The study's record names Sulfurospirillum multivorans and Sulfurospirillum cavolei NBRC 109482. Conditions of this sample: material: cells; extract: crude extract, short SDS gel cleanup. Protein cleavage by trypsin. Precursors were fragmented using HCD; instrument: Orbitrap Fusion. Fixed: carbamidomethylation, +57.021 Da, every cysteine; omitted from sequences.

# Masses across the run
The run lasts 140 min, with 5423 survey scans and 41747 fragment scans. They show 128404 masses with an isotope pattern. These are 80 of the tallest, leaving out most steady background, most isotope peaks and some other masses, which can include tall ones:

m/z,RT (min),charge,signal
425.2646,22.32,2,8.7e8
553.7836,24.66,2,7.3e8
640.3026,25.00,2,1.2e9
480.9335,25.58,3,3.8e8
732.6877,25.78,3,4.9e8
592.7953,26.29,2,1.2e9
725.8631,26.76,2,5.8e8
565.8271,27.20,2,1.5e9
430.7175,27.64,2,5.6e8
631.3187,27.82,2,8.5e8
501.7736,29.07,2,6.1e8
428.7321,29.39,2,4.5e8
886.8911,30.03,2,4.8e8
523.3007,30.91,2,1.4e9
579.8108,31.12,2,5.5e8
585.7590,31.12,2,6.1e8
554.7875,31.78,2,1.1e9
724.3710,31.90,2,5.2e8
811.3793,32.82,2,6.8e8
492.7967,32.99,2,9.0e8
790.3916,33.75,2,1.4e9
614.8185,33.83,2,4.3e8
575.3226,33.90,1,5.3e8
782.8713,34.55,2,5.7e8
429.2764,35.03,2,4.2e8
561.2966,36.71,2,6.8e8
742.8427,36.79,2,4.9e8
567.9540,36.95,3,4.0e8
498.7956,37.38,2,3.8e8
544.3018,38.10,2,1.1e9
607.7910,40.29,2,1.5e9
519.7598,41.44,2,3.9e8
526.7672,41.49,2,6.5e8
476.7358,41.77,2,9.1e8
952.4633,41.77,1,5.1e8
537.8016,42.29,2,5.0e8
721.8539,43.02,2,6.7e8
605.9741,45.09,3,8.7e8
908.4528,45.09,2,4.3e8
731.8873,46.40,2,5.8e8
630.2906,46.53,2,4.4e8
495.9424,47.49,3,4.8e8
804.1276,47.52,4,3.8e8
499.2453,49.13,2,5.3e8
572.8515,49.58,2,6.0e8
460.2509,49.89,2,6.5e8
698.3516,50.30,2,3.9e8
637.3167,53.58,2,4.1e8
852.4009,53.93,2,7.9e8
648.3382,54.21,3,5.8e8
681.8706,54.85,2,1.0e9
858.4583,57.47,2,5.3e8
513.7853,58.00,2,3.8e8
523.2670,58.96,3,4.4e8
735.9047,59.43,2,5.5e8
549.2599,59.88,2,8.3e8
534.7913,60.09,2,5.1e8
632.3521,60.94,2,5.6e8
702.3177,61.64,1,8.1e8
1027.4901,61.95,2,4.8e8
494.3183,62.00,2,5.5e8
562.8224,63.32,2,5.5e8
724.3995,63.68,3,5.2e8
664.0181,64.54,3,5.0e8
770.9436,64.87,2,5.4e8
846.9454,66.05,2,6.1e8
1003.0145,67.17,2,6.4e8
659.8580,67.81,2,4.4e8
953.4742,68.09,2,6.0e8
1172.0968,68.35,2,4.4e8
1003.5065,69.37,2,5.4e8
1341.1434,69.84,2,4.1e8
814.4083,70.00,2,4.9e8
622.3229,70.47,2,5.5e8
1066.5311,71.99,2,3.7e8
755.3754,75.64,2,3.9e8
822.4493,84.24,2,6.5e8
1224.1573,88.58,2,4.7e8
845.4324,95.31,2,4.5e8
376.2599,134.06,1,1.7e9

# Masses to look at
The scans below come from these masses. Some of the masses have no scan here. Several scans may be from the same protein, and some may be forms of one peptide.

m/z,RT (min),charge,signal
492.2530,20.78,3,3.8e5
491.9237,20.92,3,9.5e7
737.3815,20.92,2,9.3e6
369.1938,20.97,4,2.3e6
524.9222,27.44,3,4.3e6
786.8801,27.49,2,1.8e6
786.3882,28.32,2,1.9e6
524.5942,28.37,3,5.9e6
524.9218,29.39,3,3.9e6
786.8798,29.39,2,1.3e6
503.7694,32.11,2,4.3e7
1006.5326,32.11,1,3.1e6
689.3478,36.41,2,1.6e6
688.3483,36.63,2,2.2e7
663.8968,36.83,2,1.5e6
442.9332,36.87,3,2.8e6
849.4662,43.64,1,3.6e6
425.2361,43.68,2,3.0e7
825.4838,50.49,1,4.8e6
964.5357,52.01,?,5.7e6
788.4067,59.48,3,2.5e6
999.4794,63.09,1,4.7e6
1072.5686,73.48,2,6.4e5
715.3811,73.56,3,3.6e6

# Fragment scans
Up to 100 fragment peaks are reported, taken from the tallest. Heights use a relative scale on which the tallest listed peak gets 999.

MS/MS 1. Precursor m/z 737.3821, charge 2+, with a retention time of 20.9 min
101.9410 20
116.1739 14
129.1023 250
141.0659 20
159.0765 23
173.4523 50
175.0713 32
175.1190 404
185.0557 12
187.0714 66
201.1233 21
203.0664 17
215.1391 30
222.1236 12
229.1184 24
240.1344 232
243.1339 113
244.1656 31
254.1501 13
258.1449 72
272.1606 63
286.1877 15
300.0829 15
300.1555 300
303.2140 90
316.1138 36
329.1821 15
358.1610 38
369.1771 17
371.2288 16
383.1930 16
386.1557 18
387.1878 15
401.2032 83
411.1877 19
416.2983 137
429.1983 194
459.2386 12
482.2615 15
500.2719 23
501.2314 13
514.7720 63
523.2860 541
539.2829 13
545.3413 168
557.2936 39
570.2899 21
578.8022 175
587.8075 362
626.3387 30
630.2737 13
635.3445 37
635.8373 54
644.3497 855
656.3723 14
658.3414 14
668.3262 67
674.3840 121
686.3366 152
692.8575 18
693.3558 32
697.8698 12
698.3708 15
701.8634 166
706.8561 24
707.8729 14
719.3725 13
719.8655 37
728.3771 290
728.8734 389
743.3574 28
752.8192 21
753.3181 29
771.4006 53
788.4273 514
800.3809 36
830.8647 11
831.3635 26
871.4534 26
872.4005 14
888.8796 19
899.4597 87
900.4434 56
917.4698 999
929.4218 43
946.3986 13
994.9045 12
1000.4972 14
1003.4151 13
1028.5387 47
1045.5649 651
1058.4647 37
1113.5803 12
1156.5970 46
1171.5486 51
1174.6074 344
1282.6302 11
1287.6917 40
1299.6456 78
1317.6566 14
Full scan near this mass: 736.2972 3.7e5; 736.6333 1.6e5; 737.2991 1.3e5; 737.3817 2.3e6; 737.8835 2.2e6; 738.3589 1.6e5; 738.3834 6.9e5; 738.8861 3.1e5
Candidate: ADIEKENEELKR
How sure: firm, 99%
Runners-up: none in contention
Interpreted peaks:
917.4698 → y7
644.3497 → y10++
1045.5649 → y8
523.2860 → y8++
788.4273 → y6
175.1190 → y1
728.8734 → prec-NH3++
587.8075 → y9++
1174.6074 → y9
300.1555 → b3
728.3771 → prec-H2O++
240.1344 → int(EK-H2O)
429.1983 → b4
578.8022 → y9-H2O++
545.3413 → y4
701.8634 → y11++
686.3366 → b6
416.2983 → y3
674.3840 → y5
243.1339 → int(IE)
303.2140 → y2
899.4597 → y7-H2O
401.2032 → a4
1299.6456 → b11
258.1449 → int(EK)
668.3262 → b6-H2O
187.0714 → b2
272.1606 → a3
514.7720 → y8-NH3++
900.4434 → y7-NH3
635.8373 → y10-NH3++
771.4006 → y6-NH3
1171.5486 → b10
1028.5387 → y8-NH3
1156.5970 → y9-H2O
929.4218 → b8
1287.6917 → y10
557.2936 → b5
358.1610 → int(DIE)
635.3445 → y10-H2O++
1058.4647 → b9
800.3809 → b7
693.3558 → y11-NH3++
215.1391 → int(IE-CO)
229.1184 → int(DI)
159.0765 → a2
500.2719 → int(IEKE)
201.1233 → int(DI-CO)
411.1877 → b4-H2O
692.8575 → y11-H2O++
369.1771 → int(EKE-H2O)
371.2288 → int(IEK)
286.1877 → y2-NH3
387.1878 → int(EKE)
658.3414 → a6
656.3723 → y5-H2O
501.2314 → int(EKEN)
539.2829 → b5-H2O
459.2386 → y7++

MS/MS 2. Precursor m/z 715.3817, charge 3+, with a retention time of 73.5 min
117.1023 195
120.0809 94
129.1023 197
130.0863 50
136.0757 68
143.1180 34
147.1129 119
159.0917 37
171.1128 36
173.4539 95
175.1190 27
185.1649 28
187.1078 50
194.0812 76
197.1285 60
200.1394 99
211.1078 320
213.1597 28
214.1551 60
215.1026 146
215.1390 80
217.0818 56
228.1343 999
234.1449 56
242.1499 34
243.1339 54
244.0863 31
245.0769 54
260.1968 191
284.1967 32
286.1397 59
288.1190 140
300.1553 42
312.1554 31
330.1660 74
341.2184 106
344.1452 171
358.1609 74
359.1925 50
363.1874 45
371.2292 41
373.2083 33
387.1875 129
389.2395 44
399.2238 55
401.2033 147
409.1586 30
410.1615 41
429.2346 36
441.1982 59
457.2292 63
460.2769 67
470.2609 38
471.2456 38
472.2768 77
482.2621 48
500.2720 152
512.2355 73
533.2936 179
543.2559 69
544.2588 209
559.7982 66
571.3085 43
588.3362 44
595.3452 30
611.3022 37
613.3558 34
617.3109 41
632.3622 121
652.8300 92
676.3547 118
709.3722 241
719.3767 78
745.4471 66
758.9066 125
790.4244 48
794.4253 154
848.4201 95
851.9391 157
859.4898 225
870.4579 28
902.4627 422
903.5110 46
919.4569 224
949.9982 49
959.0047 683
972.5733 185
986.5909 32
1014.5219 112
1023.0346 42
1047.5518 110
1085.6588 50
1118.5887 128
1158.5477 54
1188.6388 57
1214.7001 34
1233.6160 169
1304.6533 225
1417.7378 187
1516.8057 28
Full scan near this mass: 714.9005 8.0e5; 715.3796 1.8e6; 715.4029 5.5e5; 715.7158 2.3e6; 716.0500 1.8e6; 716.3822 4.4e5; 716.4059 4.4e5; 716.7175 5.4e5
Candidate: VQLTDAVLADAKAEMQAELK
How sure: firm, 99%
Runners-up: none in contention
Interpreted peaks:
228.1343 → b2
959.0047 → y18++
902.4627 → y17++
211.1078 → b2-NH3
709.3722 → y13++
1304.6533 → y12
919.4569 → y8
129.1023 → y1-H2O
260.1968 → y2
1417.7378 → y13
1233.6160 → y11
851.9391 → y16++
794.4253 → y15++
401.2033 → int(LTDA)
288.1190 → int(TDA)
387.1875 → int(TDAV)
1118.5887 → y10
758.9066 → y14++
147.1129 → y1
1014.5219 → y19-NH3++
1047.5518 → y9
341.2184 → b3
200.1394 → a2
848.4201 → y7
652.8300 → y12++
215.1390 → int(LT)
719.3767 → y6
330.1660 → int(LTD)
460.2769 → y4
559.7982 → y10++
214.1551 → int(QL-CO)
197.1285 → int(LT-H2O)
286.1397 → int(DAV)
217.0818 → int(TD)
399.2238 → int(DAVL)
243.1339 → int(EL)
130.0863 → y1-NH3
949.9982 → y18-H2O++
389.2395 → y3
588.3362 → y5
571.3085 → y5-NH3
1023.0346 → y19++
300.1553 → int(LAD)
371.2292 → y3-H2O
617.3109 → y11++
611.3022 → b6-NH3
171.1128 → int(AV)
143.1180 → int(AV-CO)
242.1499 → int(QL)
284.1967 → int(AVL)
312.1554 → int(LTD-H2O)
1516.8057 → y14
185.1649 → int(VL-CO)
213.1597 → int(VL)

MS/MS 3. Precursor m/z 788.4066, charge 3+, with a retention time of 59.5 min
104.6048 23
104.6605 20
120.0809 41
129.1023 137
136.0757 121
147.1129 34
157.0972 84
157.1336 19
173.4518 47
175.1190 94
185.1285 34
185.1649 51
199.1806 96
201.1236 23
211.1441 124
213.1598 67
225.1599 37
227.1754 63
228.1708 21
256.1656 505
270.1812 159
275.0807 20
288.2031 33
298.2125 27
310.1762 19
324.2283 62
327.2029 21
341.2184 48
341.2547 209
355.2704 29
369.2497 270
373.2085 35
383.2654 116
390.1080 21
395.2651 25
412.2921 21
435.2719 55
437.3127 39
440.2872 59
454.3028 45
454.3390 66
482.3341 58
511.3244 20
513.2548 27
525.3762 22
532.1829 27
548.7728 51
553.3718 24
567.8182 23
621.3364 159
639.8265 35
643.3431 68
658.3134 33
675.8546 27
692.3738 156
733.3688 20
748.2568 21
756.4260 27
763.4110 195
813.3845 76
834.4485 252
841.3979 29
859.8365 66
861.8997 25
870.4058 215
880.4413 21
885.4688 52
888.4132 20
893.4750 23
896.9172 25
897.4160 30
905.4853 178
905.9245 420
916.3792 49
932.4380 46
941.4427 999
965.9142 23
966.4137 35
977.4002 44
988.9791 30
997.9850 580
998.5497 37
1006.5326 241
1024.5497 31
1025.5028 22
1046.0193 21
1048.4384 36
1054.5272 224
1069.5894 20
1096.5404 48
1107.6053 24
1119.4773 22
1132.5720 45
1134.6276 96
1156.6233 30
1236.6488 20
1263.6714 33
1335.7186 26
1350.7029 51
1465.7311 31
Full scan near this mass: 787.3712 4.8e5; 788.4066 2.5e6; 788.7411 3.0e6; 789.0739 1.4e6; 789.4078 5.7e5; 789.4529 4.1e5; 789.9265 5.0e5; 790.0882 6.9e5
Candidate: VGVLIAANCDSEKTAAAAGEFIR
How sure: firm, 99%
Runners-up: none in contention
Interpreted peaks:
941.4427 → y18++
997.9850 → y19++
256.1656 → b3
905.9245 → y17++
369.2497 → b4
834.4485 → y8
1006.5326 → y10
1054.5272 → y20++
870.4058 → y16++
341.2547 → a4
763.4110 → y7
905.4853 → y9
270.1812 → int(GVL)
621.3364 → y5
692.3738 → y6
129.1023 → a2
383.2654 → int(GVLI)
1134.6276 → y11
199.1806 → int(LI-CO)
175.1190 → y1
157.0972 → b2
813.3845 → y15++
213.1598 → int(VL)
454.3390 → a5
227.1754 → int(LI)
482.3341 → b5
435.2719 → y3
185.1649 → int(VL-CO)
1350.7029 → y13
932.4380 → y18-H2O++
1132.5720 → y22++
120.0809 → Imm-F
185.1285 → int(IA)
1263.6714 → y12
288.2031 → y2
1465.7311 → y14
897.4160 → y17-NH3++
988.9791 → y19-H2O++
298.2125 → int(LIA)
675.8546 → y13++
861.8997 → y16-NH3++
896.9172 → y17-H2O++
553.3718 → b6
567.8182 → y11++
525.3762 → a6
390.1080 → int(NCD)
1046.0193 → y20-NH3++
228.1708 → a3
733.3688 → y14++
275.0807 → int(NC)
157.1336 → int(IA-CO)
Further peaks fit a co-eluting peptide: RPAQVQESEAISAIEIPEEIR [z=3] - y5 643.3431, y6 756.4260, y7 885.4688, y8 998.5497, b9 1025.5028, y9 1069.5894, b10 1096.5404, y10 1156.6233

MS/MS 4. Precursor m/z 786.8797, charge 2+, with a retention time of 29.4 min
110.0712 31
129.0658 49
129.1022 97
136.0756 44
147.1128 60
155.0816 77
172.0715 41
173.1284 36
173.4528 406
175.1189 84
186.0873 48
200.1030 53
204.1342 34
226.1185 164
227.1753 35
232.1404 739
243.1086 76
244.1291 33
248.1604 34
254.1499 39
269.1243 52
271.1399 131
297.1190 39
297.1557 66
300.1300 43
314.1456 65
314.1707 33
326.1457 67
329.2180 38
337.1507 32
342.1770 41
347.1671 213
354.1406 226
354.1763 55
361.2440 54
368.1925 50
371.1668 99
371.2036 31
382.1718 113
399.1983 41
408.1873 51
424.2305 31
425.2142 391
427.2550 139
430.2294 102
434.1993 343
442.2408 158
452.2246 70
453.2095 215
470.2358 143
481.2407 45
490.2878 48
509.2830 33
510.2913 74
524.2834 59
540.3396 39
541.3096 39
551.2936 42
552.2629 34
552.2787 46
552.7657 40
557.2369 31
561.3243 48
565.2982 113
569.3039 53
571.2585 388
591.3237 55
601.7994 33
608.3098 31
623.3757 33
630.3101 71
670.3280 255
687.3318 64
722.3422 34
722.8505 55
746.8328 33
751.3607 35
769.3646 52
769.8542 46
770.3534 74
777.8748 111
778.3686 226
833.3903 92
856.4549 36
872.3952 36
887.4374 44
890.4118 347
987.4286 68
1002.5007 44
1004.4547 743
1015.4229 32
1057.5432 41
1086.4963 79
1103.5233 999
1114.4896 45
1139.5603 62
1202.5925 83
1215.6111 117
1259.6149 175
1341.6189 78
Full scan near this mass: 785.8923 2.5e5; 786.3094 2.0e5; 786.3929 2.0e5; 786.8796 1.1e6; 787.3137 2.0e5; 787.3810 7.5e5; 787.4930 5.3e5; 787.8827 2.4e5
Candidate: AGANGVVNGYVHSN(deam)GR
How sure: firm, 99%
Runners-up: none in contention
Interpreted peaks:
1103.5233 → y10
1004.4547 → y9
232.1404 → y2
571.2585 → y5
890.4118 → y8
434.1993 → y4
670.3280 → y6
778.3686 → prec-NH3++
354.1406 → b5-NH3
453.2095 → b6-NH3
347.1671 → y3
1259.6149 → y12
442.2408 → a6
470.2358 → b6
271.1399 → int(NGV)
777.8748 → prec-H2O++
371.1668 → b5
833.3903 → y7
175.1189 → y1
1202.5925 → y11
1086.4963 → y10-NH3
1341.6189 → b14
243.1086 → int(GAN)
630.3101 → y12++
452.2246 → b6-H2O
987.4286 → y9-NH3
314.1456 → b4
687.3318 → y13++
1139.5603 → b12
722.8505 → y14++
569.3039 → b7
200.1030 → b3
129.0658 → b2
186.0873 → int(AN)
552.2787 → b7-NH3
1002.5007 → b11
136.0756 → Imm-Y
300.1300 → int(GANG)
551.2936 → b7-H2O
342.1770 → int(ANGV)
172.0715 → int(NG)
552.7657 → y10++ isotope
541.3096 → a7
297.1190 → b4-NH3
872.3952 → y8-H2O
751.3607 → y15++
552.2629 → y10++
601.7994 → y11++
110.0712 → Imm-H

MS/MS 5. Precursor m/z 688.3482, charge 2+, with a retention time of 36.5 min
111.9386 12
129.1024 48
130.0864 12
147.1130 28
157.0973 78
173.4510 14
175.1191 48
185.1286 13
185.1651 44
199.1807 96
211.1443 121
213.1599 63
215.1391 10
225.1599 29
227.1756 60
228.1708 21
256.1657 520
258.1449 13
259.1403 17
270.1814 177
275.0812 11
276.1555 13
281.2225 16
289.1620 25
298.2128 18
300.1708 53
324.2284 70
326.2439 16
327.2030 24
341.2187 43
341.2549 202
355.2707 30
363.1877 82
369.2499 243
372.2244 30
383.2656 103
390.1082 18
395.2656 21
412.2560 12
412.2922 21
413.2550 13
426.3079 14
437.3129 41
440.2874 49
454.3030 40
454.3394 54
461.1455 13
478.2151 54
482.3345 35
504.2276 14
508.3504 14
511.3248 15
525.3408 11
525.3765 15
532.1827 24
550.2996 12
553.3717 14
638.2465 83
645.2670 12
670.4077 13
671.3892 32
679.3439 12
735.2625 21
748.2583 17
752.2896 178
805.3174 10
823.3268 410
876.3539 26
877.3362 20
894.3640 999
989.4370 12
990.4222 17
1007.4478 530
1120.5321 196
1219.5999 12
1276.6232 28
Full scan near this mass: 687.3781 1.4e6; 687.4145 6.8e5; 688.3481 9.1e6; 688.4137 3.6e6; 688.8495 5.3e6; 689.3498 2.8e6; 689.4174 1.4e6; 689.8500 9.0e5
Against scan 3, the neutral mass is about 987.52 Da lighter. Shared peaks include scan 3's b2, b3, b4, b5 and b6. Shifted by that mass, divided by the ion's charge: scan 3's y11 to 147.1130 (y1 here), y12 to 276.1555 (y2 here), y13 to 363.1877 (y3 here), y14 to 478.2151 (y4 here), y19++ to 504.2276 (y9++ here).
Candidate: VGVLIAANCDSEK
How sure: firm, 99%
Runners-up: none in contention
Interpreted peaks:
894.3640 → y8
1007.4478 → y9
256.1657 → b3
823.3268 → y7
369.2499 → b4
341.2549 → a4
1120.5321 → y10
752.2896 → y6
270.1814 → int(GVL)
383.2656 → int(GVLI)
199.1807 → int(LI-CO)
638.2465 → y5
363.1877 → y3
157.0973 → b2
213.1599 → int(VL)
227.1756 → int(LI)
478.2151 → y4
454.3394 → a5
129.1024 → a2
185.1651 → int(VL-CO)
482.3345 → b5
147.1130 → y1
1276.6232 → y12
876.3539 → y8-H2O
228.1708 → a3
735.2625 → y6-NH3
877.3362 → y8-NH3
298.2128 → int(LIA)
390.1082 → int(NCD)
990.4222 → y9-NH3
326.2439 → int(VLI)
525.3765 → a6
504.2276 → y9++
553.3717 → b6
276.1555 → y2
185.1286 → int(IA)
258.1449 → y2-H2O
461.1455 → int(ANCD)
989.4370 → y9-H2O
130.0864 → y1-NH3
679.3439 → prec-H2O++
1219.5999 → y11
275.0812 → int(NC)
805.3174 → y7-H2O

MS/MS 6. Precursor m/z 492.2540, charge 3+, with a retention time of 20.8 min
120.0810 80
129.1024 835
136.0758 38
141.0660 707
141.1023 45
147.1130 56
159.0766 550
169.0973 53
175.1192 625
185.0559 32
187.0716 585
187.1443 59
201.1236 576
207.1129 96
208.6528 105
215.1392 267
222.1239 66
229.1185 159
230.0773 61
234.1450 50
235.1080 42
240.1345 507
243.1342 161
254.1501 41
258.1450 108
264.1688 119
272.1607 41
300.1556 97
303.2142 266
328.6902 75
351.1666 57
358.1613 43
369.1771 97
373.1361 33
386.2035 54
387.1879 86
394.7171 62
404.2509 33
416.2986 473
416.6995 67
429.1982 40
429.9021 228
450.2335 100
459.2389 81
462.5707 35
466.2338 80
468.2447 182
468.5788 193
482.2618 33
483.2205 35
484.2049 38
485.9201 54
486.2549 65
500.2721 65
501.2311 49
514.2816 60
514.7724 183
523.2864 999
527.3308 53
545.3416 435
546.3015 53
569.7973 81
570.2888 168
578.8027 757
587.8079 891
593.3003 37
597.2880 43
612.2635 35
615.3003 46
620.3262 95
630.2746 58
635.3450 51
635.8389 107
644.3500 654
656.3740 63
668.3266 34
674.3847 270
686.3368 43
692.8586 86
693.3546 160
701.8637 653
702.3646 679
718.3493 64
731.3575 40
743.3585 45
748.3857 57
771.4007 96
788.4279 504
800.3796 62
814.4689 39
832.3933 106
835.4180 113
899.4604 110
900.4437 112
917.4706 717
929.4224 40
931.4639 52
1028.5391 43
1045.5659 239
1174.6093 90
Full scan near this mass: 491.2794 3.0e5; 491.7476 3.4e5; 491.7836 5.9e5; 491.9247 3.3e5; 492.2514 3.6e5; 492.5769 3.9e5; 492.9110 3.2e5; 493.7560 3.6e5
Candidate: ADIEKENEELKR isolated at M+1
How sure: good, 90%
Runners-up: none in contention
Interpreted peaks:
523.2864 → y8++
587.8079 → y9++
578.8027 → y9-H2O++
917.4706 → y7
702.3646 → y11++ isotope
644.3500 → y10++
701.8637 → y11++
175.1192 → y1
187.0716 → b2
201.1236 → int(DI-CO)
159.0766 → a2
240.1345 → int(EK-H2O)
788.4279 → y6
416.2986 → y3
545.3416 → y4
674.3847 → y5
215.1392 → int(IE-CO)
303.2142 → y2
1045.5659 → y8
429.9021 → y10+++
468.5788 → y11+++ isotope
514.7724 → y8-NH3++
468.2447 → y11+++
243.1342 → int(IE)
693.3546 → y11-NH3++
229.1185 → int(DI)
264.1688 → y4-H2O++
900.4437 → y7-NH3
899.4604 → y7-H2O
258.1450 → int(EK)
635.8389 → y10-NH3++
208.6528 → y3++
450.2335 → y7-H2O++
300.1556 → b3
369.1771 → int(EKE-H2O)
771.4007 → y6-NH3
1174.6093 → y9
387.1879 → int(EKE)
692.8586 → y11-H2O++
459.2389 → y7++
328.6902 → y5-H2O++
500.2721 → int(IEKE)
486.2549 → int(DIEK)
656.3740 → y5-H2O
394.7171 → y6++
800.3796 → b7
514.2816 → y8-H2O++
386.2035 → y6-NH3++
485.9201 → prec-H2O+++
527.3308 → y4-H2O
635.3450 → y10-H2O++
501.2311 → int(EKEN)
686.3368 → b6
358.1613 → int(DIE)
1028.5391 → y8-NH3
272.1607 → a3
929.4224 → b8
429.1982 → b4
668.3266 → b6-H2O
373.1361 → int(ENE)

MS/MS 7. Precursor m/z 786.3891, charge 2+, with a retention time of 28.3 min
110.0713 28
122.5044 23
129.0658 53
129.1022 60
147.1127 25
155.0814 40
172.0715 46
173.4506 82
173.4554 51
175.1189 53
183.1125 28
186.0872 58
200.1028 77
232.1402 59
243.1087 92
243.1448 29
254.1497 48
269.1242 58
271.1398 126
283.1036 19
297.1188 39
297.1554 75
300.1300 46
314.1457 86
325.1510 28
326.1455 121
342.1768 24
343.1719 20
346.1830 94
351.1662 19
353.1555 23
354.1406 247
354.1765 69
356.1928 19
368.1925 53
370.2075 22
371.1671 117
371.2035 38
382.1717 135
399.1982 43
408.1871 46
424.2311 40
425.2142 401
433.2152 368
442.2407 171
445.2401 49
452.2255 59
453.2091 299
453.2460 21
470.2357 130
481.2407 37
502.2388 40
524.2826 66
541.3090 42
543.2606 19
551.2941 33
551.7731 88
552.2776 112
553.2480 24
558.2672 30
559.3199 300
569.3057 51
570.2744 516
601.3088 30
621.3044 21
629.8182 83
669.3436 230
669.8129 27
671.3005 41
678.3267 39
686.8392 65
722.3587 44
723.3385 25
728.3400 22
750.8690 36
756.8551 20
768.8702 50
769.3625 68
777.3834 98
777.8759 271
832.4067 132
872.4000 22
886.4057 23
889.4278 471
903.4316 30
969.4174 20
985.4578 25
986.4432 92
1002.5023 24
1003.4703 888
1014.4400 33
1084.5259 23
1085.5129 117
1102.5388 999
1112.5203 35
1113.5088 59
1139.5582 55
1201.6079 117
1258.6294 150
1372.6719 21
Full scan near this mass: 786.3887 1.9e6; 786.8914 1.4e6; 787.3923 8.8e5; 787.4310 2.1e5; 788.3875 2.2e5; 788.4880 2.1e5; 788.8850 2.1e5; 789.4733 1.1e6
Compared with scan 4, the neutral mass is about 0.98 Da lighter. Shared peaks include scan 4's b4, b5, b6, b7, b11, b12, y1 and y2. Moved by the same mass: scan 4's y3 to 346.1830, y4 to 433.2152, y5 to 570.2744, y6 to 669.3436, y7 to 832.4067.
Candidate: AGANGVVNGYVHSNGR
How sure: firm, 99%
Runners-up: none in contention
Interpreted peaks:
1102.5388 → y10
1003.4703 → y9
570.2744 → y5
889.4278 → y8
433.2152 → y4
453.2091 → b6-NH3
777.8759 → prec-NH3++
354.1406 → b5-NH3
669.3436 → y6
442.2407 → a6
1258.6294 → y12
832.4067 → y7
470.2357 → b6
271.1398 → int(NGV)
371.1671 → b5
1085.5129 → y10-NH3
1201.6079 → y11
552.2776 → b7-NH3
777.3834 → prec-H2O++
346.1830 → y3
243.1087 → int(GAN)
986.4432 → y9-NH3
551.7731 → y10++
314.1457 → b4
629.8182 → y12++
200.1028 → b3
686.8392 → y13++
452.2255 → b6-H2O
232.1402 → y2
186.0872 → int(AN)
1139.5582 → b12
129.0658 → b2
175.1189 → y1
569.3057 → b7
172.0715 → int(NG)
300.1300 → int(GANG)
722.3587 → y14++
541.3090 → a7
502.2388 → y9++
297.1188 → b4-NH3
678.3267 → y13-NH3++
750.8690 → y15++
551.2941 → b7-H2O
601.3088 → y11++
903.4316 → b10
110.0713 → Imm-H
723.3385 → b9-NH3
553.2480 → y5-NH3
342.1768 → int(ANGV)
1002.5023 → b11
886.4057 → b10-NH3
1084.5259 → y10-H2O
353.1555 → b5-H2O
370.2075 → int(NGVV)
872.4000 → y8-NH3
621.3044 → y12-NH3++
1372.6719 → y13
343.1719 → a5
543.2606 → y10-NH3++

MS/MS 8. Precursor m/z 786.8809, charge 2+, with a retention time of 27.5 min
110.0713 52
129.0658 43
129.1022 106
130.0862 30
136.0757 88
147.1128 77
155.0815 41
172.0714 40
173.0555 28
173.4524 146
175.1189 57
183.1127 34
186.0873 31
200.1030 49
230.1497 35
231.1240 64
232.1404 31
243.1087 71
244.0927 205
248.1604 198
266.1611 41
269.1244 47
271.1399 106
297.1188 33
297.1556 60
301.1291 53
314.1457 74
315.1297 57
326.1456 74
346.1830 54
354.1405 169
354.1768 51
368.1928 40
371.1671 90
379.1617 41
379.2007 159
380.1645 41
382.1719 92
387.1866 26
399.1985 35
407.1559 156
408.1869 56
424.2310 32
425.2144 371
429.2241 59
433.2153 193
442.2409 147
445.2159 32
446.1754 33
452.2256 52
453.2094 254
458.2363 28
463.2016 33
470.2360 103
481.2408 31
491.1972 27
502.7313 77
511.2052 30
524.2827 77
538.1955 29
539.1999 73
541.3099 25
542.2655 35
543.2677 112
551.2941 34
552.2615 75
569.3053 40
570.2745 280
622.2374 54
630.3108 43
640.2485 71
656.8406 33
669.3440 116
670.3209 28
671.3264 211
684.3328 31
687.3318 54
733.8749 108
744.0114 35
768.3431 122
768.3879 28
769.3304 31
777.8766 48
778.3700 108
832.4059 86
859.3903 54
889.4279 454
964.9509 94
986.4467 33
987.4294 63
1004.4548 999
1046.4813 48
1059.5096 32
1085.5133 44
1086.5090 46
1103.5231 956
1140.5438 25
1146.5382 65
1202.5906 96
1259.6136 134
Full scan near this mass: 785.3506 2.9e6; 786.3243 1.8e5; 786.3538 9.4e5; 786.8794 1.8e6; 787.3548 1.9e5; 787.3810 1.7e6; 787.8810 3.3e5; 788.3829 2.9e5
Same precursor as scan 4, but 2 min earlier. A modification may sit on another residue here, which would move the fragments between the two sites. The peaks in common include that scan's y2, y9, y10, y10++, y11, y12, y12++ and y13++.
Candidate: AGANGVVN(deam)GYVHSNGR
How sure: firm, 99%
Runners-up: none in contention
Interpreted peaks:
1004.4548 → y9
1103.5231 → y10
889.4279 → y8
570.2745 → y5
453.2094 → b6-NH3
433.2153 → y4
354.1405 → b5-NH3
442.2409 → a6
1259.6136 → y12
669.3440 → y6
778.3700 → prec-NH3++
271.1399 → int(NGV)
470.2360 → b6
1202.5906 → y11
371.1671 → b5
136.0757 → Imm-Y
832.4059 → y7
502.7313 → y9++
552.2615 → y10++
314.1457 → b4
243.1087 → int(GAN)
987.4294 → y9-NH3
175.1189 → y1
687.3318 → y13++
346.1830 → y3
110.0713 → Imm-H
452.2256 → b6-H2O
200.1030 → b3
777.8766 → prec-H2O++
1086.5090 → y10-H2O isotope
1085.5133 → y10-H2O
630.3108 → y12++
129.0658 → b2
569.3053 → b7
172.0714 → int(NG)
551.2941 → b7-H2O
297.1188 → b4-NH3
445.2159 → y8++
232.1404 → y2
186.0873 → int(AN)
684.3328 → b8
173.0555 → int(N(deam)G)
541.3099 → a7
1140.5438 → b12

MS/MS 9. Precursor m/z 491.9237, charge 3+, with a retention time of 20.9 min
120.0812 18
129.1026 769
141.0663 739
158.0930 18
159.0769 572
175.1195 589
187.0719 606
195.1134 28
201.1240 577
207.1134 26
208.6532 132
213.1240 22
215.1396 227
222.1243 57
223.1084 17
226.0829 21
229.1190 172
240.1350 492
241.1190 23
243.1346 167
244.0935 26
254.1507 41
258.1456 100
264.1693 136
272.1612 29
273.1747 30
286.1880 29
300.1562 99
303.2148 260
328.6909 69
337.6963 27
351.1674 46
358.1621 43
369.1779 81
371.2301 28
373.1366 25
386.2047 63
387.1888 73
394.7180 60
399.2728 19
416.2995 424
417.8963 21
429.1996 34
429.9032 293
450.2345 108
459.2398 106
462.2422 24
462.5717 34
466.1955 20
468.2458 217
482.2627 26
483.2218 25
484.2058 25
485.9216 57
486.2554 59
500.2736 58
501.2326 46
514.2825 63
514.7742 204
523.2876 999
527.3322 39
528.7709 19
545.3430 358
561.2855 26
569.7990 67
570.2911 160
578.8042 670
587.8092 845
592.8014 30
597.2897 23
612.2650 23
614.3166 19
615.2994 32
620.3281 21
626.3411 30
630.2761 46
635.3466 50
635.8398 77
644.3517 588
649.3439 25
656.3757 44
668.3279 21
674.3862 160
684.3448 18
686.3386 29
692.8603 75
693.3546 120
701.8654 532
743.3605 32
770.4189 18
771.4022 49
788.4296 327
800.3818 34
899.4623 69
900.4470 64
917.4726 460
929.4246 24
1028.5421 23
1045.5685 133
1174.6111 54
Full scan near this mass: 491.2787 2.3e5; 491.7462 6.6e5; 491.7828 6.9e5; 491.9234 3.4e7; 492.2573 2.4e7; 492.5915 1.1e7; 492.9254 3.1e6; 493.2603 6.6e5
Same neutral mass as scan 1, at another charge and at about the same time. Shared peaks include scan 1's y7, y7++, y8, y8++, y9, y9++, y10++ and y11++.
Candidate: ADIEKENEELKR
How sure: firm, 99%
Runners-up: none in contention
Interpreted peaks:
523.2876 → y8++
587.8092 → y9++
578.8042 → y9-H2O++
187.0719 → b2
175.1195 → y1
644.3517 → y10++
201.1240 → int(DI-CO)
159.0769 → a2
701.8654 → y11++
240.1350 → int(EK-H2O)
917.4726 → y7
416.2995 → y3
545.3430 → y4
788.4296 → y6
429.9032 → y10+++
303.2148 → y2
215.1396 → int(IE-CO)
468.2458 → y11+++
514.7742 → y8-NH3++
229.1190 → int(DI)
243.1346 → int(IE)
674.3862 → y5
264.1693 → y4-H2O++
1045.5685 → y8
208.6532 → y3++
693.3546 → y11-NH3++
450.2345 → y7-H2O++
459.2398 → y7++
258.1456 → int(EK)
300.1562 → b3
369.1779 → int(EKE-H2O)
635.8398 → y10-NH3++
692.8603 → y11-H2O++
387.1888 → int(EKE)
328.6909 → y5-H2O++
899.4623 → y7-H2O
900.4470 → y7-NH3
514.2825 → y8-H2O++
386.2047 → y6-NH3++
394.7180 → y6++
486.2554 → int(DIEK)
500.2736 → int(IEKE)
485.9216 → prec-H2O+++
1174.6111 → y9
635.3466 → y10-H2O++
771.4022 → y6-NH3
501.2326 → int(EKEN)
656.3757 → y5-H2O
358.1621 → int(DIE)
527.3322 → y4-H2O
800.3818 → b7
429.1996 → b4
273.1747 → y4++
272.1612 → a3
286.1880 → y2-NH3
686.3386 → b6
371.2301 → int(IEK)
337.6963 → y5++
244.0935 → int(EN)
373.1366 → int(ENE)
929.4246 → b8
1028.5421 → y8-NH3
668.3279 → b6-H2O
226.0829 → int(EN-H2O)
399.2728 → y3-NH3
158.0930 → y1-NH3
770.4189 → y6-H2O

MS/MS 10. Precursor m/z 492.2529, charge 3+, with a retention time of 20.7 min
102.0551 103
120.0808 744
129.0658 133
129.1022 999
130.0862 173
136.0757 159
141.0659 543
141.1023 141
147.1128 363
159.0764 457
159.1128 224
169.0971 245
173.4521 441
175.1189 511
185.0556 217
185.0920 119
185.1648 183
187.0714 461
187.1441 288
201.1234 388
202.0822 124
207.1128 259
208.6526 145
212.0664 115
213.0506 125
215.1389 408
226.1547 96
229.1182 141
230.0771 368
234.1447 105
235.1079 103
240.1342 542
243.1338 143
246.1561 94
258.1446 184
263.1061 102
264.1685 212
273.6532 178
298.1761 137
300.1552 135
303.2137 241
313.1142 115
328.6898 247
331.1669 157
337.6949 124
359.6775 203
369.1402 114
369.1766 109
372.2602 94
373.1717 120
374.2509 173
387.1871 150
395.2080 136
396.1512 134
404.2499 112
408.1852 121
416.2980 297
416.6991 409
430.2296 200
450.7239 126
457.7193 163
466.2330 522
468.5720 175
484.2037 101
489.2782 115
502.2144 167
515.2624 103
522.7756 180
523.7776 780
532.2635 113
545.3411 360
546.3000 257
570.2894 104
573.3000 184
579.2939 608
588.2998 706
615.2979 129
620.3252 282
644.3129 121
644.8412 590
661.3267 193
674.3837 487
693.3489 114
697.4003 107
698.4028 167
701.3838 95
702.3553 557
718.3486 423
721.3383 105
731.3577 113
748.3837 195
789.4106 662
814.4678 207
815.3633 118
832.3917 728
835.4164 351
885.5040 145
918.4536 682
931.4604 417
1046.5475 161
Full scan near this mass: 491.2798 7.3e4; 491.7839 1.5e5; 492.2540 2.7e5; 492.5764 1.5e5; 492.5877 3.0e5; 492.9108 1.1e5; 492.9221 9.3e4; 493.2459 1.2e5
Against scan 1, this peptide measures about 0.99 Da heavier. Shared peaks include scan 1's b2, b3, y1, y2, y3, y4 and y5. Moved by the same mass, divided by the ion's charge: that scan's y6 to 789.4106, y7 to 918.4536, y8 to 1046.5475, y8++ to 523.7776, y9++ to 588.2998.
Candidate: ADIEKEN(deam)EELKR
How sure: firm, 99%
Runners-up: none in contention
Interpreted peaks:
523.7776 → y8++
588.2998 → y9++
918.4536 → y7
789.4106 → y6
579.2939 → y9-H2O++
644.8412 → y10++
702.3553 → y11++
175.1189 → y1
674.3837 → y5
187.0714 → b2
159.0764 → a2
545.3411 → y4
416.2980 → y3
328.6898 → y5-H2O++
303.2137 → y2
264.1685 → y4-H2O++
430.2296 → y10+++
468.5720 → y11+++
502.2144 → int(EKEN(deam))
1046.5475 → y8
387.1871 → int(EKE)
208.6526 → y3++
395.2080 → y6++
300.1552 → b3
450.7239 → y7-H2O++
337.6949 → y5++
373.1717 → int(KEN(deam))
693.3489 → y11-H2O++
369.1766 → int(EKE-H2O)
515.2624 → y8-NH3++
102.0551 → Imm-E

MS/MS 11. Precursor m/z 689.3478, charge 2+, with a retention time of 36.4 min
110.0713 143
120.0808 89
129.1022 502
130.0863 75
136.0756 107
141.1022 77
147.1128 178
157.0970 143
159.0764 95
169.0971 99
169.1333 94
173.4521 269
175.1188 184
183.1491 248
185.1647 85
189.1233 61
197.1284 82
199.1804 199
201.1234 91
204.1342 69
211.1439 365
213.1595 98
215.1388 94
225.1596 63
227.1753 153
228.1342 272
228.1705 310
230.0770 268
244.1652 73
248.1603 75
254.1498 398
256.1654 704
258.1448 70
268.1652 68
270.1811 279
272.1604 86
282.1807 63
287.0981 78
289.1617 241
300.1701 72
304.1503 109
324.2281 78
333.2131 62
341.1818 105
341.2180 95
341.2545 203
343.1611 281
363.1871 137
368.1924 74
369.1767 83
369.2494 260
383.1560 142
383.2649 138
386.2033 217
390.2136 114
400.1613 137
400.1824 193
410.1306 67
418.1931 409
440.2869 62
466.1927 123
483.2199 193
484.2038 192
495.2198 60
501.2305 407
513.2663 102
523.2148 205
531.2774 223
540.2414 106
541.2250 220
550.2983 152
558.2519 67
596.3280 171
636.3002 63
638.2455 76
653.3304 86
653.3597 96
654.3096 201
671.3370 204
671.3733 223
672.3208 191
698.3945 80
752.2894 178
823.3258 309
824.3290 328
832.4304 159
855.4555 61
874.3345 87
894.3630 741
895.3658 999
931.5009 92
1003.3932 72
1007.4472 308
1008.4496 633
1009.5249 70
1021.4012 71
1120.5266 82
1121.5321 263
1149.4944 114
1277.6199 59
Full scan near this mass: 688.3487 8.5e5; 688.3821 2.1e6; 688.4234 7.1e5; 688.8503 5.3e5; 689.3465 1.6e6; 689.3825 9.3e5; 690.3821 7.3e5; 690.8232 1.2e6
Candidate: VGVLIAANCDSEK isolated at M+2
How sure: good, 90%
Runners-up: none in contention
Interpreted peaks:
895.3658 → y8 isotope
894.3630 → y8
256.1654 → b3
1008.4496 → y9 isotope
129.1022 → a2
824.3290 → y7 isotope
228.1705 → a3
823.3258 → y7
1007.4472 → y9
270.1811 → int(GVL)
1121.5321 → y10 isotope
369.2494 → b4
341.2545 → a4
752.2894 → y6
147.1128 → y1
157.0970 → b2
383.2649 → int(GVLI)
363.1871 → y3
1120.5266 → y10
638.2455 → y5
130.0863 → y1-NH3
258.1448 → y2-H2O
495.2198 → y9-H2O++

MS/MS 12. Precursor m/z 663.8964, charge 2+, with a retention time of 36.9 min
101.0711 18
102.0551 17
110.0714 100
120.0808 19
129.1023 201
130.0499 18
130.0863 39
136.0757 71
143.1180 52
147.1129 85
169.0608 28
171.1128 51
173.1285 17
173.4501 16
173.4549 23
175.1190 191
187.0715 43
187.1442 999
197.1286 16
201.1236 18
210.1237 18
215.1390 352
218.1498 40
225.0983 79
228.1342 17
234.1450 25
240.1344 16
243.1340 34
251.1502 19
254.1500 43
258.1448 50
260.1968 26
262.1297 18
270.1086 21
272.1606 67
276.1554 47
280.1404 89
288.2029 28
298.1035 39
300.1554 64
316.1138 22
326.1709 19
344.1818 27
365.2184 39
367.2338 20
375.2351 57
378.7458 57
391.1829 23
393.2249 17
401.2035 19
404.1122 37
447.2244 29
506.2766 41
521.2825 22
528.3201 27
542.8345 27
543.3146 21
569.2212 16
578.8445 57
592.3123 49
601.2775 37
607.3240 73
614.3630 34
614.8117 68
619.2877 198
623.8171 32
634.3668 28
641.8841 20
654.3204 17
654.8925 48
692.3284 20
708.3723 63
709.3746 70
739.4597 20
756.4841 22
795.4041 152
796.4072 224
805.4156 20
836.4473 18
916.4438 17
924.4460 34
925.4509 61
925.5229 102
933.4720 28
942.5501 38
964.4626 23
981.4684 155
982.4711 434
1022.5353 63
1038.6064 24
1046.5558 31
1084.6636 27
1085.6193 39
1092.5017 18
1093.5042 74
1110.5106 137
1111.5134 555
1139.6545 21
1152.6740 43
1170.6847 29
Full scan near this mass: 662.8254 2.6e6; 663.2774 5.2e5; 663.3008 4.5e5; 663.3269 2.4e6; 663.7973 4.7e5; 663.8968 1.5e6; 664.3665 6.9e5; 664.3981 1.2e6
Candidate: VATIGENLVVRR
How sure: good, 90%
Runners-up: none in contention
Interpreted peaks:
175.1190 → y1
925.5229 → y8-NH3
272.1606 → b3
378.7458 → y6++
578.8445 → y10++
143.1180 → a2
171.1128 → b2
654.8925 → prec-H2O++
1152.6740 → b11
254.1500 → b3-H2O
942.5501 → y8
614.3630 → y11++
528.3201 → y9++
1038.6064 → y9-NH3
756.4841 → y6
1139.6545 → y10-NH3
739.4597 → y6-NH3
367.2338 → b4-H2O
102.0551 → Imm-E
Further peaks fit a co-eluting peptide: TLEGESTTMSLR [z=2] - b2 215.1390, y2 288.2029, b3 344.1818, y3 375.2351, b4 401.2035, y4 506.2766, y5 607.3240, y6 708.3723, y7 795.4041, y8 924.4460, y9 981.4684, y10 1110.5106

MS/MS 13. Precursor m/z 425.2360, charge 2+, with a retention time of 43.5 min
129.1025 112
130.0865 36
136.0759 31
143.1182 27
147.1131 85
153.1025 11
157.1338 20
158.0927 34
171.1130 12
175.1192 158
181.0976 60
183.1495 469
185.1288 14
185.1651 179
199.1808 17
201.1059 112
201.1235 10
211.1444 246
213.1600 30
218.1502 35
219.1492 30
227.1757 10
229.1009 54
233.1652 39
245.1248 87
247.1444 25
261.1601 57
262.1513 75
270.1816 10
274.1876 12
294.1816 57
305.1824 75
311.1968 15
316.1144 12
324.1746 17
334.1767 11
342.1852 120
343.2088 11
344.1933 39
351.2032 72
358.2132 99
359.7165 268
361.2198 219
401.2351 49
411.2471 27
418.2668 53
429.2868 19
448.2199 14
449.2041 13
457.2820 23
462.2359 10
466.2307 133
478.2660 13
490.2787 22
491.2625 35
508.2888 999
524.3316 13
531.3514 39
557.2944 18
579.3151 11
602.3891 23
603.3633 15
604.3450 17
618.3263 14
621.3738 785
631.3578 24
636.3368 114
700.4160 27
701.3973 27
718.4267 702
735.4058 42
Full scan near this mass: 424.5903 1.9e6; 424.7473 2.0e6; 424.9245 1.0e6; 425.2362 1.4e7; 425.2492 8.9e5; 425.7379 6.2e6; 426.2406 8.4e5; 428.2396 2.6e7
Candidate: MPLFVSR
How sure: firm, 99%
Runners-up: none in contention
Interpreted peaks:
508.2888 → y4
621.3738 → y5
718.4267 → y6
183.1495 → int(PL-CO)
359.7165 → y6++
211.1444 → int(PL)
361.2198 → y3
175.1192 → y1
342.1852 → b3
201.1059 → a2
358.2132 → int(PLF)
245.1248 → y2-NH3
262.1513 → y2
351.2032 → y6-NH3++
261.1601 → int(LF)
229.1009 → b2
344.1933 → y3-NH3
233.1652 → int(LF-CO)
491.2625 → y4-NH3
158.0927 → y1-NH3
219.1492 → int(FV-CO)
701.3973 → y6-NH3
700.4160 → y6-H2O
247.1444 → int(FV)
457.2820 → int(PLFV)
490.2787 → y4-H2O
324.1746 → b3-H2O
604.3450 → y5-NH3
603.3633 → y5-H2O
343.2088 → y3-H2O
334.1767 → int(FVS)
Further peaks fit a co-eluting peptide: LKEGELALLSAK [z=3] - y1 147.1131, y2 218.1502, y3 305.1824, y4 418.2668, y5 531.3514, b5 557.2944, y6 602.3891

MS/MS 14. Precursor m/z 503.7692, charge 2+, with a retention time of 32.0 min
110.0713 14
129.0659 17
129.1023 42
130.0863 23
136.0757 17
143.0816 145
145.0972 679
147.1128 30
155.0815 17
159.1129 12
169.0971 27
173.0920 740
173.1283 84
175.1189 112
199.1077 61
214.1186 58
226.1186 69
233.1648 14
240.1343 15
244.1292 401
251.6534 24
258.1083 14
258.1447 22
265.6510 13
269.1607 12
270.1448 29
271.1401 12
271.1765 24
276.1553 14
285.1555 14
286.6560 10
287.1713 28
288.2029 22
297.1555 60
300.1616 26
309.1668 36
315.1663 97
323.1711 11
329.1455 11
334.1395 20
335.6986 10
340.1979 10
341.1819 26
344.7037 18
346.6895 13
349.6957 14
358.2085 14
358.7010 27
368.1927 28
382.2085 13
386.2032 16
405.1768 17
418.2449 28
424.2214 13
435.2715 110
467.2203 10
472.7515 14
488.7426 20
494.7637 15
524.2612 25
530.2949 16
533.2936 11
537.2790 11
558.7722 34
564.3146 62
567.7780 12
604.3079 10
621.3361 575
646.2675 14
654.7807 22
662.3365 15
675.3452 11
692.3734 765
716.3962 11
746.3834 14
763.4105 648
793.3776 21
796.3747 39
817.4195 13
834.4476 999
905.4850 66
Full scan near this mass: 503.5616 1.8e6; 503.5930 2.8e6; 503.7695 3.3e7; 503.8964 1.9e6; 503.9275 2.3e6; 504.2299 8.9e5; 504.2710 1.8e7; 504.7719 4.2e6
Compared with scan 3, the neutral mass is about 1356.67 Da lighter. Recurring here: scan 3's y1, y2, y3, y5, y6, y7, y8 and y9.
Candidate: TAAAAGEFIR
How sure: firm, 99%
Runners-up: none in contention
Interpreted peaks:
834.4476 → y8
692.3734 → y6
173.0920 → b2
145.0972 → a2
763.4105 → y7
621.3361 → y5
244.1292 → b3
143.0816 → int(AA)
175.1189 → y1
435.2715 → y3
315.1663 → b4
226.1186 → b3-H2O
905.4850 → y9
564.3146 → y4
297.1555 → b4-H2O
214.1186 → int(AAA)
287.1713 → a4
418.2449 → y3-NH3
368.1927 → b5-H2O
271.1765 → y2-NH3
288.2029 → y2
334.1395 → int(GEF)
405.1768 → int(AGEF)
155.0815 → b2-H2O
129.0659 → int(AG)
386.2032 → b5
494.7637 → prec-H2O++
258.1083 → int(AGE)
358.2085 → a5
746.3834 → y7-NH3
285.1555 → int(AAAA)
382.2085 → y7++
346.6895 → y6++
817.4195 → y8-NH3
271.1401 → int(AAAG)
675.3452 → y6-NH3
329.1455 → int(AAGE)
604.3079 → y5-NH3

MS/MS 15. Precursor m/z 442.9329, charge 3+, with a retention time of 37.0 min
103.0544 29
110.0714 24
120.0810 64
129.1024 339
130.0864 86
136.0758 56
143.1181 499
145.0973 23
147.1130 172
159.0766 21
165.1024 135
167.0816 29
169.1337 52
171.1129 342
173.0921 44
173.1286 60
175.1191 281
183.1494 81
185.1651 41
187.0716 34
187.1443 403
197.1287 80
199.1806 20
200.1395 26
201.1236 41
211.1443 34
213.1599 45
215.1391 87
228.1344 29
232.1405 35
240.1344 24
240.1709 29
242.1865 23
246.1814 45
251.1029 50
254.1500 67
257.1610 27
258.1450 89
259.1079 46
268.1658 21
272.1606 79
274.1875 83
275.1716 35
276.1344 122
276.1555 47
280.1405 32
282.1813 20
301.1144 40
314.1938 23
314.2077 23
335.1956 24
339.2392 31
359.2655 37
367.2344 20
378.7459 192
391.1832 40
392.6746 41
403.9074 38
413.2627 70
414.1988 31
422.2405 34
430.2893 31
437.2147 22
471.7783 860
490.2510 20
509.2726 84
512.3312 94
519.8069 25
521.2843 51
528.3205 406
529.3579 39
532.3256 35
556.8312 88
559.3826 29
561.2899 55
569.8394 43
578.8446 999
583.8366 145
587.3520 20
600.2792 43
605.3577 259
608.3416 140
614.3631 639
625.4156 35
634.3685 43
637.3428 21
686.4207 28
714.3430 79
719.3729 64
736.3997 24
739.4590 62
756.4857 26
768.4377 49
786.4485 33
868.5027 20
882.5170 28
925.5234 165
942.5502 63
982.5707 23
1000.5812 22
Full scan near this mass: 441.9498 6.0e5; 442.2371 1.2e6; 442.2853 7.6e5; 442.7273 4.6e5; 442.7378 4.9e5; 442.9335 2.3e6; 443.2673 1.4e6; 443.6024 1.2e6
Same neutral mass as scan 12, at another charge and at about the same time. Recurring here: that scan's b3, y1, y6, y6++, y8, y9++, y10++ and y11++.
Candidate: VATIGENLVVRR
How sure: firm, 99%
Runners-up: none in contention
Interpreted peaks:
578.8446 → y10++
471.7783 → y8++
614.3631 → y11++
143.1181 → a2
528.3205 → y9++
187.1443 → int(TI-CO)
171.1129 → b2
175.1191 → y1
605.3577 → y11-H2O++
378.7459 → y6++
925.5234 → y8-NH3
512.3312 → y4-NH3
215.1391 → int(TI)
197.1287 → int(TI-H2O)
272.1606 → b3
413.2627 → y3-NH3
254.1500 → b3-H2O
942.5502 → y8
739.4590 → y6-NH3
213.1599 → int(LV)
173.0921 → int(AT)
569.8394 → y10-H2O++
185.1651 → int(LV-CO)
301.1144 → int(GEN)
529.3579 → y4
625.4156 → y5-NH3
187.0716 → int(GE)
430.2893 → y3
414.1988 → int(IGEN)
228.1344 → int(NL)
200.1395 → int(NL-CO)
756.4857 → y6
519.8069 → y9-NH3++
314.1938 → y2-NH3
145.0973 → int(AT-CO)
159.0766 → int(GE-CO)
868.5027 → y7-NH3
367.2344 → b4-H2O
Further peaks fit a co-eluting peptide: AAHLQLMAVDEK [z=3] - y1 147.1130, y2 276.1555, b3 280.1405, y3 391.1832, y4 490.2510, b5 521.2843, y5 561.2899, b6 634.3685

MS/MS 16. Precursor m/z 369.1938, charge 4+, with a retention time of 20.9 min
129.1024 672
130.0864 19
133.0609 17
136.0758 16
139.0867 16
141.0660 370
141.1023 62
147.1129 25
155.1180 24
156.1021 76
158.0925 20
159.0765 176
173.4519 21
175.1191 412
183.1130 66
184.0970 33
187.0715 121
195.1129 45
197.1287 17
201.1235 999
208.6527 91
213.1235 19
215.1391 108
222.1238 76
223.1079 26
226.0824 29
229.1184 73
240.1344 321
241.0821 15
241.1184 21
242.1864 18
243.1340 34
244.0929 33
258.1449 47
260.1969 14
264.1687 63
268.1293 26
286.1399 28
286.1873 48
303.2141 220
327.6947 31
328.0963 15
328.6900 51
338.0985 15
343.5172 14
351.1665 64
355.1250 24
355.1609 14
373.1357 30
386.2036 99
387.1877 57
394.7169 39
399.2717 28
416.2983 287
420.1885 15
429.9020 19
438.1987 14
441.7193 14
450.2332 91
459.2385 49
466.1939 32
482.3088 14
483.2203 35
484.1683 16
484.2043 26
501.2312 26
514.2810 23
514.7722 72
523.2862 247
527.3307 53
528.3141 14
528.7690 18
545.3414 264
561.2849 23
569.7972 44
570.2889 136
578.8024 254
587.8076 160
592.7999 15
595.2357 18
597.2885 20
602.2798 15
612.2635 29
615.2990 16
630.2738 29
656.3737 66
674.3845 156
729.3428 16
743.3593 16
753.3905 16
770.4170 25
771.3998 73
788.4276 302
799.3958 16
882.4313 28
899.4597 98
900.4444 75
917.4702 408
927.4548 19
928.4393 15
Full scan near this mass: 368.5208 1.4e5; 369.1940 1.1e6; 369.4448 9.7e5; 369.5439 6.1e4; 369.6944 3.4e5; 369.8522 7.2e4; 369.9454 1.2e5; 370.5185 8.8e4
Same neutral mass as scan 9, in a different charge state and at about the same time. The peaks in common include that scan's y5, y6, y6++, y7, y7++, y8++, y9++ and y10+++.
Candidate: ADIEKENEELKR
How sure: firm, 99%
Runners-up: none in contention
Interpreted peaks:
201.1235 → int(DI-CO)
175.1191 → y1
917.4702 → y7
240.1344 → int(EK-H2O)
788.4276 → y6
416.2983 → y3
545.3414 → y4
578.8024 → y9-H2O++
523.2862 → y8++
303.2141 → y2
159.0765 → a2
587.8076 → y9++
674.3845 → y5
187.0715 → b2
215.1391 → int(IE-CO)
386.2036 → y6-NH3++
899.4597 → y7-H2O
450.2332 → y7-H2O++
208.6527 → y3++
900.4444 → y7-NH3
229.1184 → int(DI)
771.3998 → y6-NH3
514.7722 → y8-NH3++
656.3737 → y5-H2O
264.1687 → y4-H2O++
387.1877 → int(EKE)
527.3307 → y4-H2O
328.6900 → y5-H2O++
459.2385 → y7++
286.1873 → y2-NH3
258.1449 → int(EK)
394.7169 → y6++
243.1340 → int(IE)
244.0929 → int(EN)
373.1357 → int(ENE)
226.0824 → int(EN-H2O)
399.2717 → y3-NH3
501.2312 → int(EKEN)
770.4170 → y6-H2O
355.1250 → int(ENE-H2O)
514.2810 → y8-H2O++
158.0925 → y1-NH3
429.9020 → y10+++
242.1864 → int(LK)
528.3141 → y4-NH3

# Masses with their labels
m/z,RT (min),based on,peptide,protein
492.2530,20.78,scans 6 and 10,ADIEKEN(deam)EELKR,tsf
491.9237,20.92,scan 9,ADIEKENEELKR,tsf
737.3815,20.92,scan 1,ADIEKENEELKR,tsf
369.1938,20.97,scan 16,ADIEKENEELKR,tsf
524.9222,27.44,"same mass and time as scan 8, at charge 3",AGANGVVN(deam)GYVHSNGR,tsf
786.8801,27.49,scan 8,AGANGVVN(deam)GYVHSNGR,tsf
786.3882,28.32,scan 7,AGANGVVNGYVHSNGR,tsf
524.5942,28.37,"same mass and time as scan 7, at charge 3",AGANGVVNGYVHSNGR,tsf
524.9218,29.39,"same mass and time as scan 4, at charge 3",AGANGVVNGYVHSN(deam)GR,tsf
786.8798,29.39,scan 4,AGANGVVNGYVHSN(deam)GR,tsf
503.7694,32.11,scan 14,TAAAAGEFIR,tsf
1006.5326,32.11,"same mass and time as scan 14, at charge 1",TAAAAGEFIR,tsf
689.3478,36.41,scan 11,VGVLIAANCDSEK isolated at M+2,tsf
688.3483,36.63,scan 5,VGVLIAANCDSEK,tsf
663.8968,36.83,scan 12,VATIGENLVVRR,tsf
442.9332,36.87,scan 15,VATIGENLVVRR,tsf
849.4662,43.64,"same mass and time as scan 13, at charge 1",MPLFVSR,tsf
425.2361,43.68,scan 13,MPLFVSR,tsf
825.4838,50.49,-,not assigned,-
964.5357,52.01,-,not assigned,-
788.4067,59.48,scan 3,VGVLIAANCDSEKTAAAAGEFIR,tsf
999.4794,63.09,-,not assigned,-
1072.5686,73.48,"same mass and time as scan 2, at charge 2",VQLTDAVLADAKAEMQAELK,tsf
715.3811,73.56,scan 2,VQLTDAVLADAKAEMQAELK,tsf

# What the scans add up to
- Scans 1, 2, 3, 4, 5, 6, 7, 8, 9, 10, 11, 12, 13, 14, 15 and 16: 8 peptides of Elongation factor Ts (tsf, A0AA86DXB7). These scans cover residues 131-142, 148-186, 219-230 and 238-264 of its 355 residues.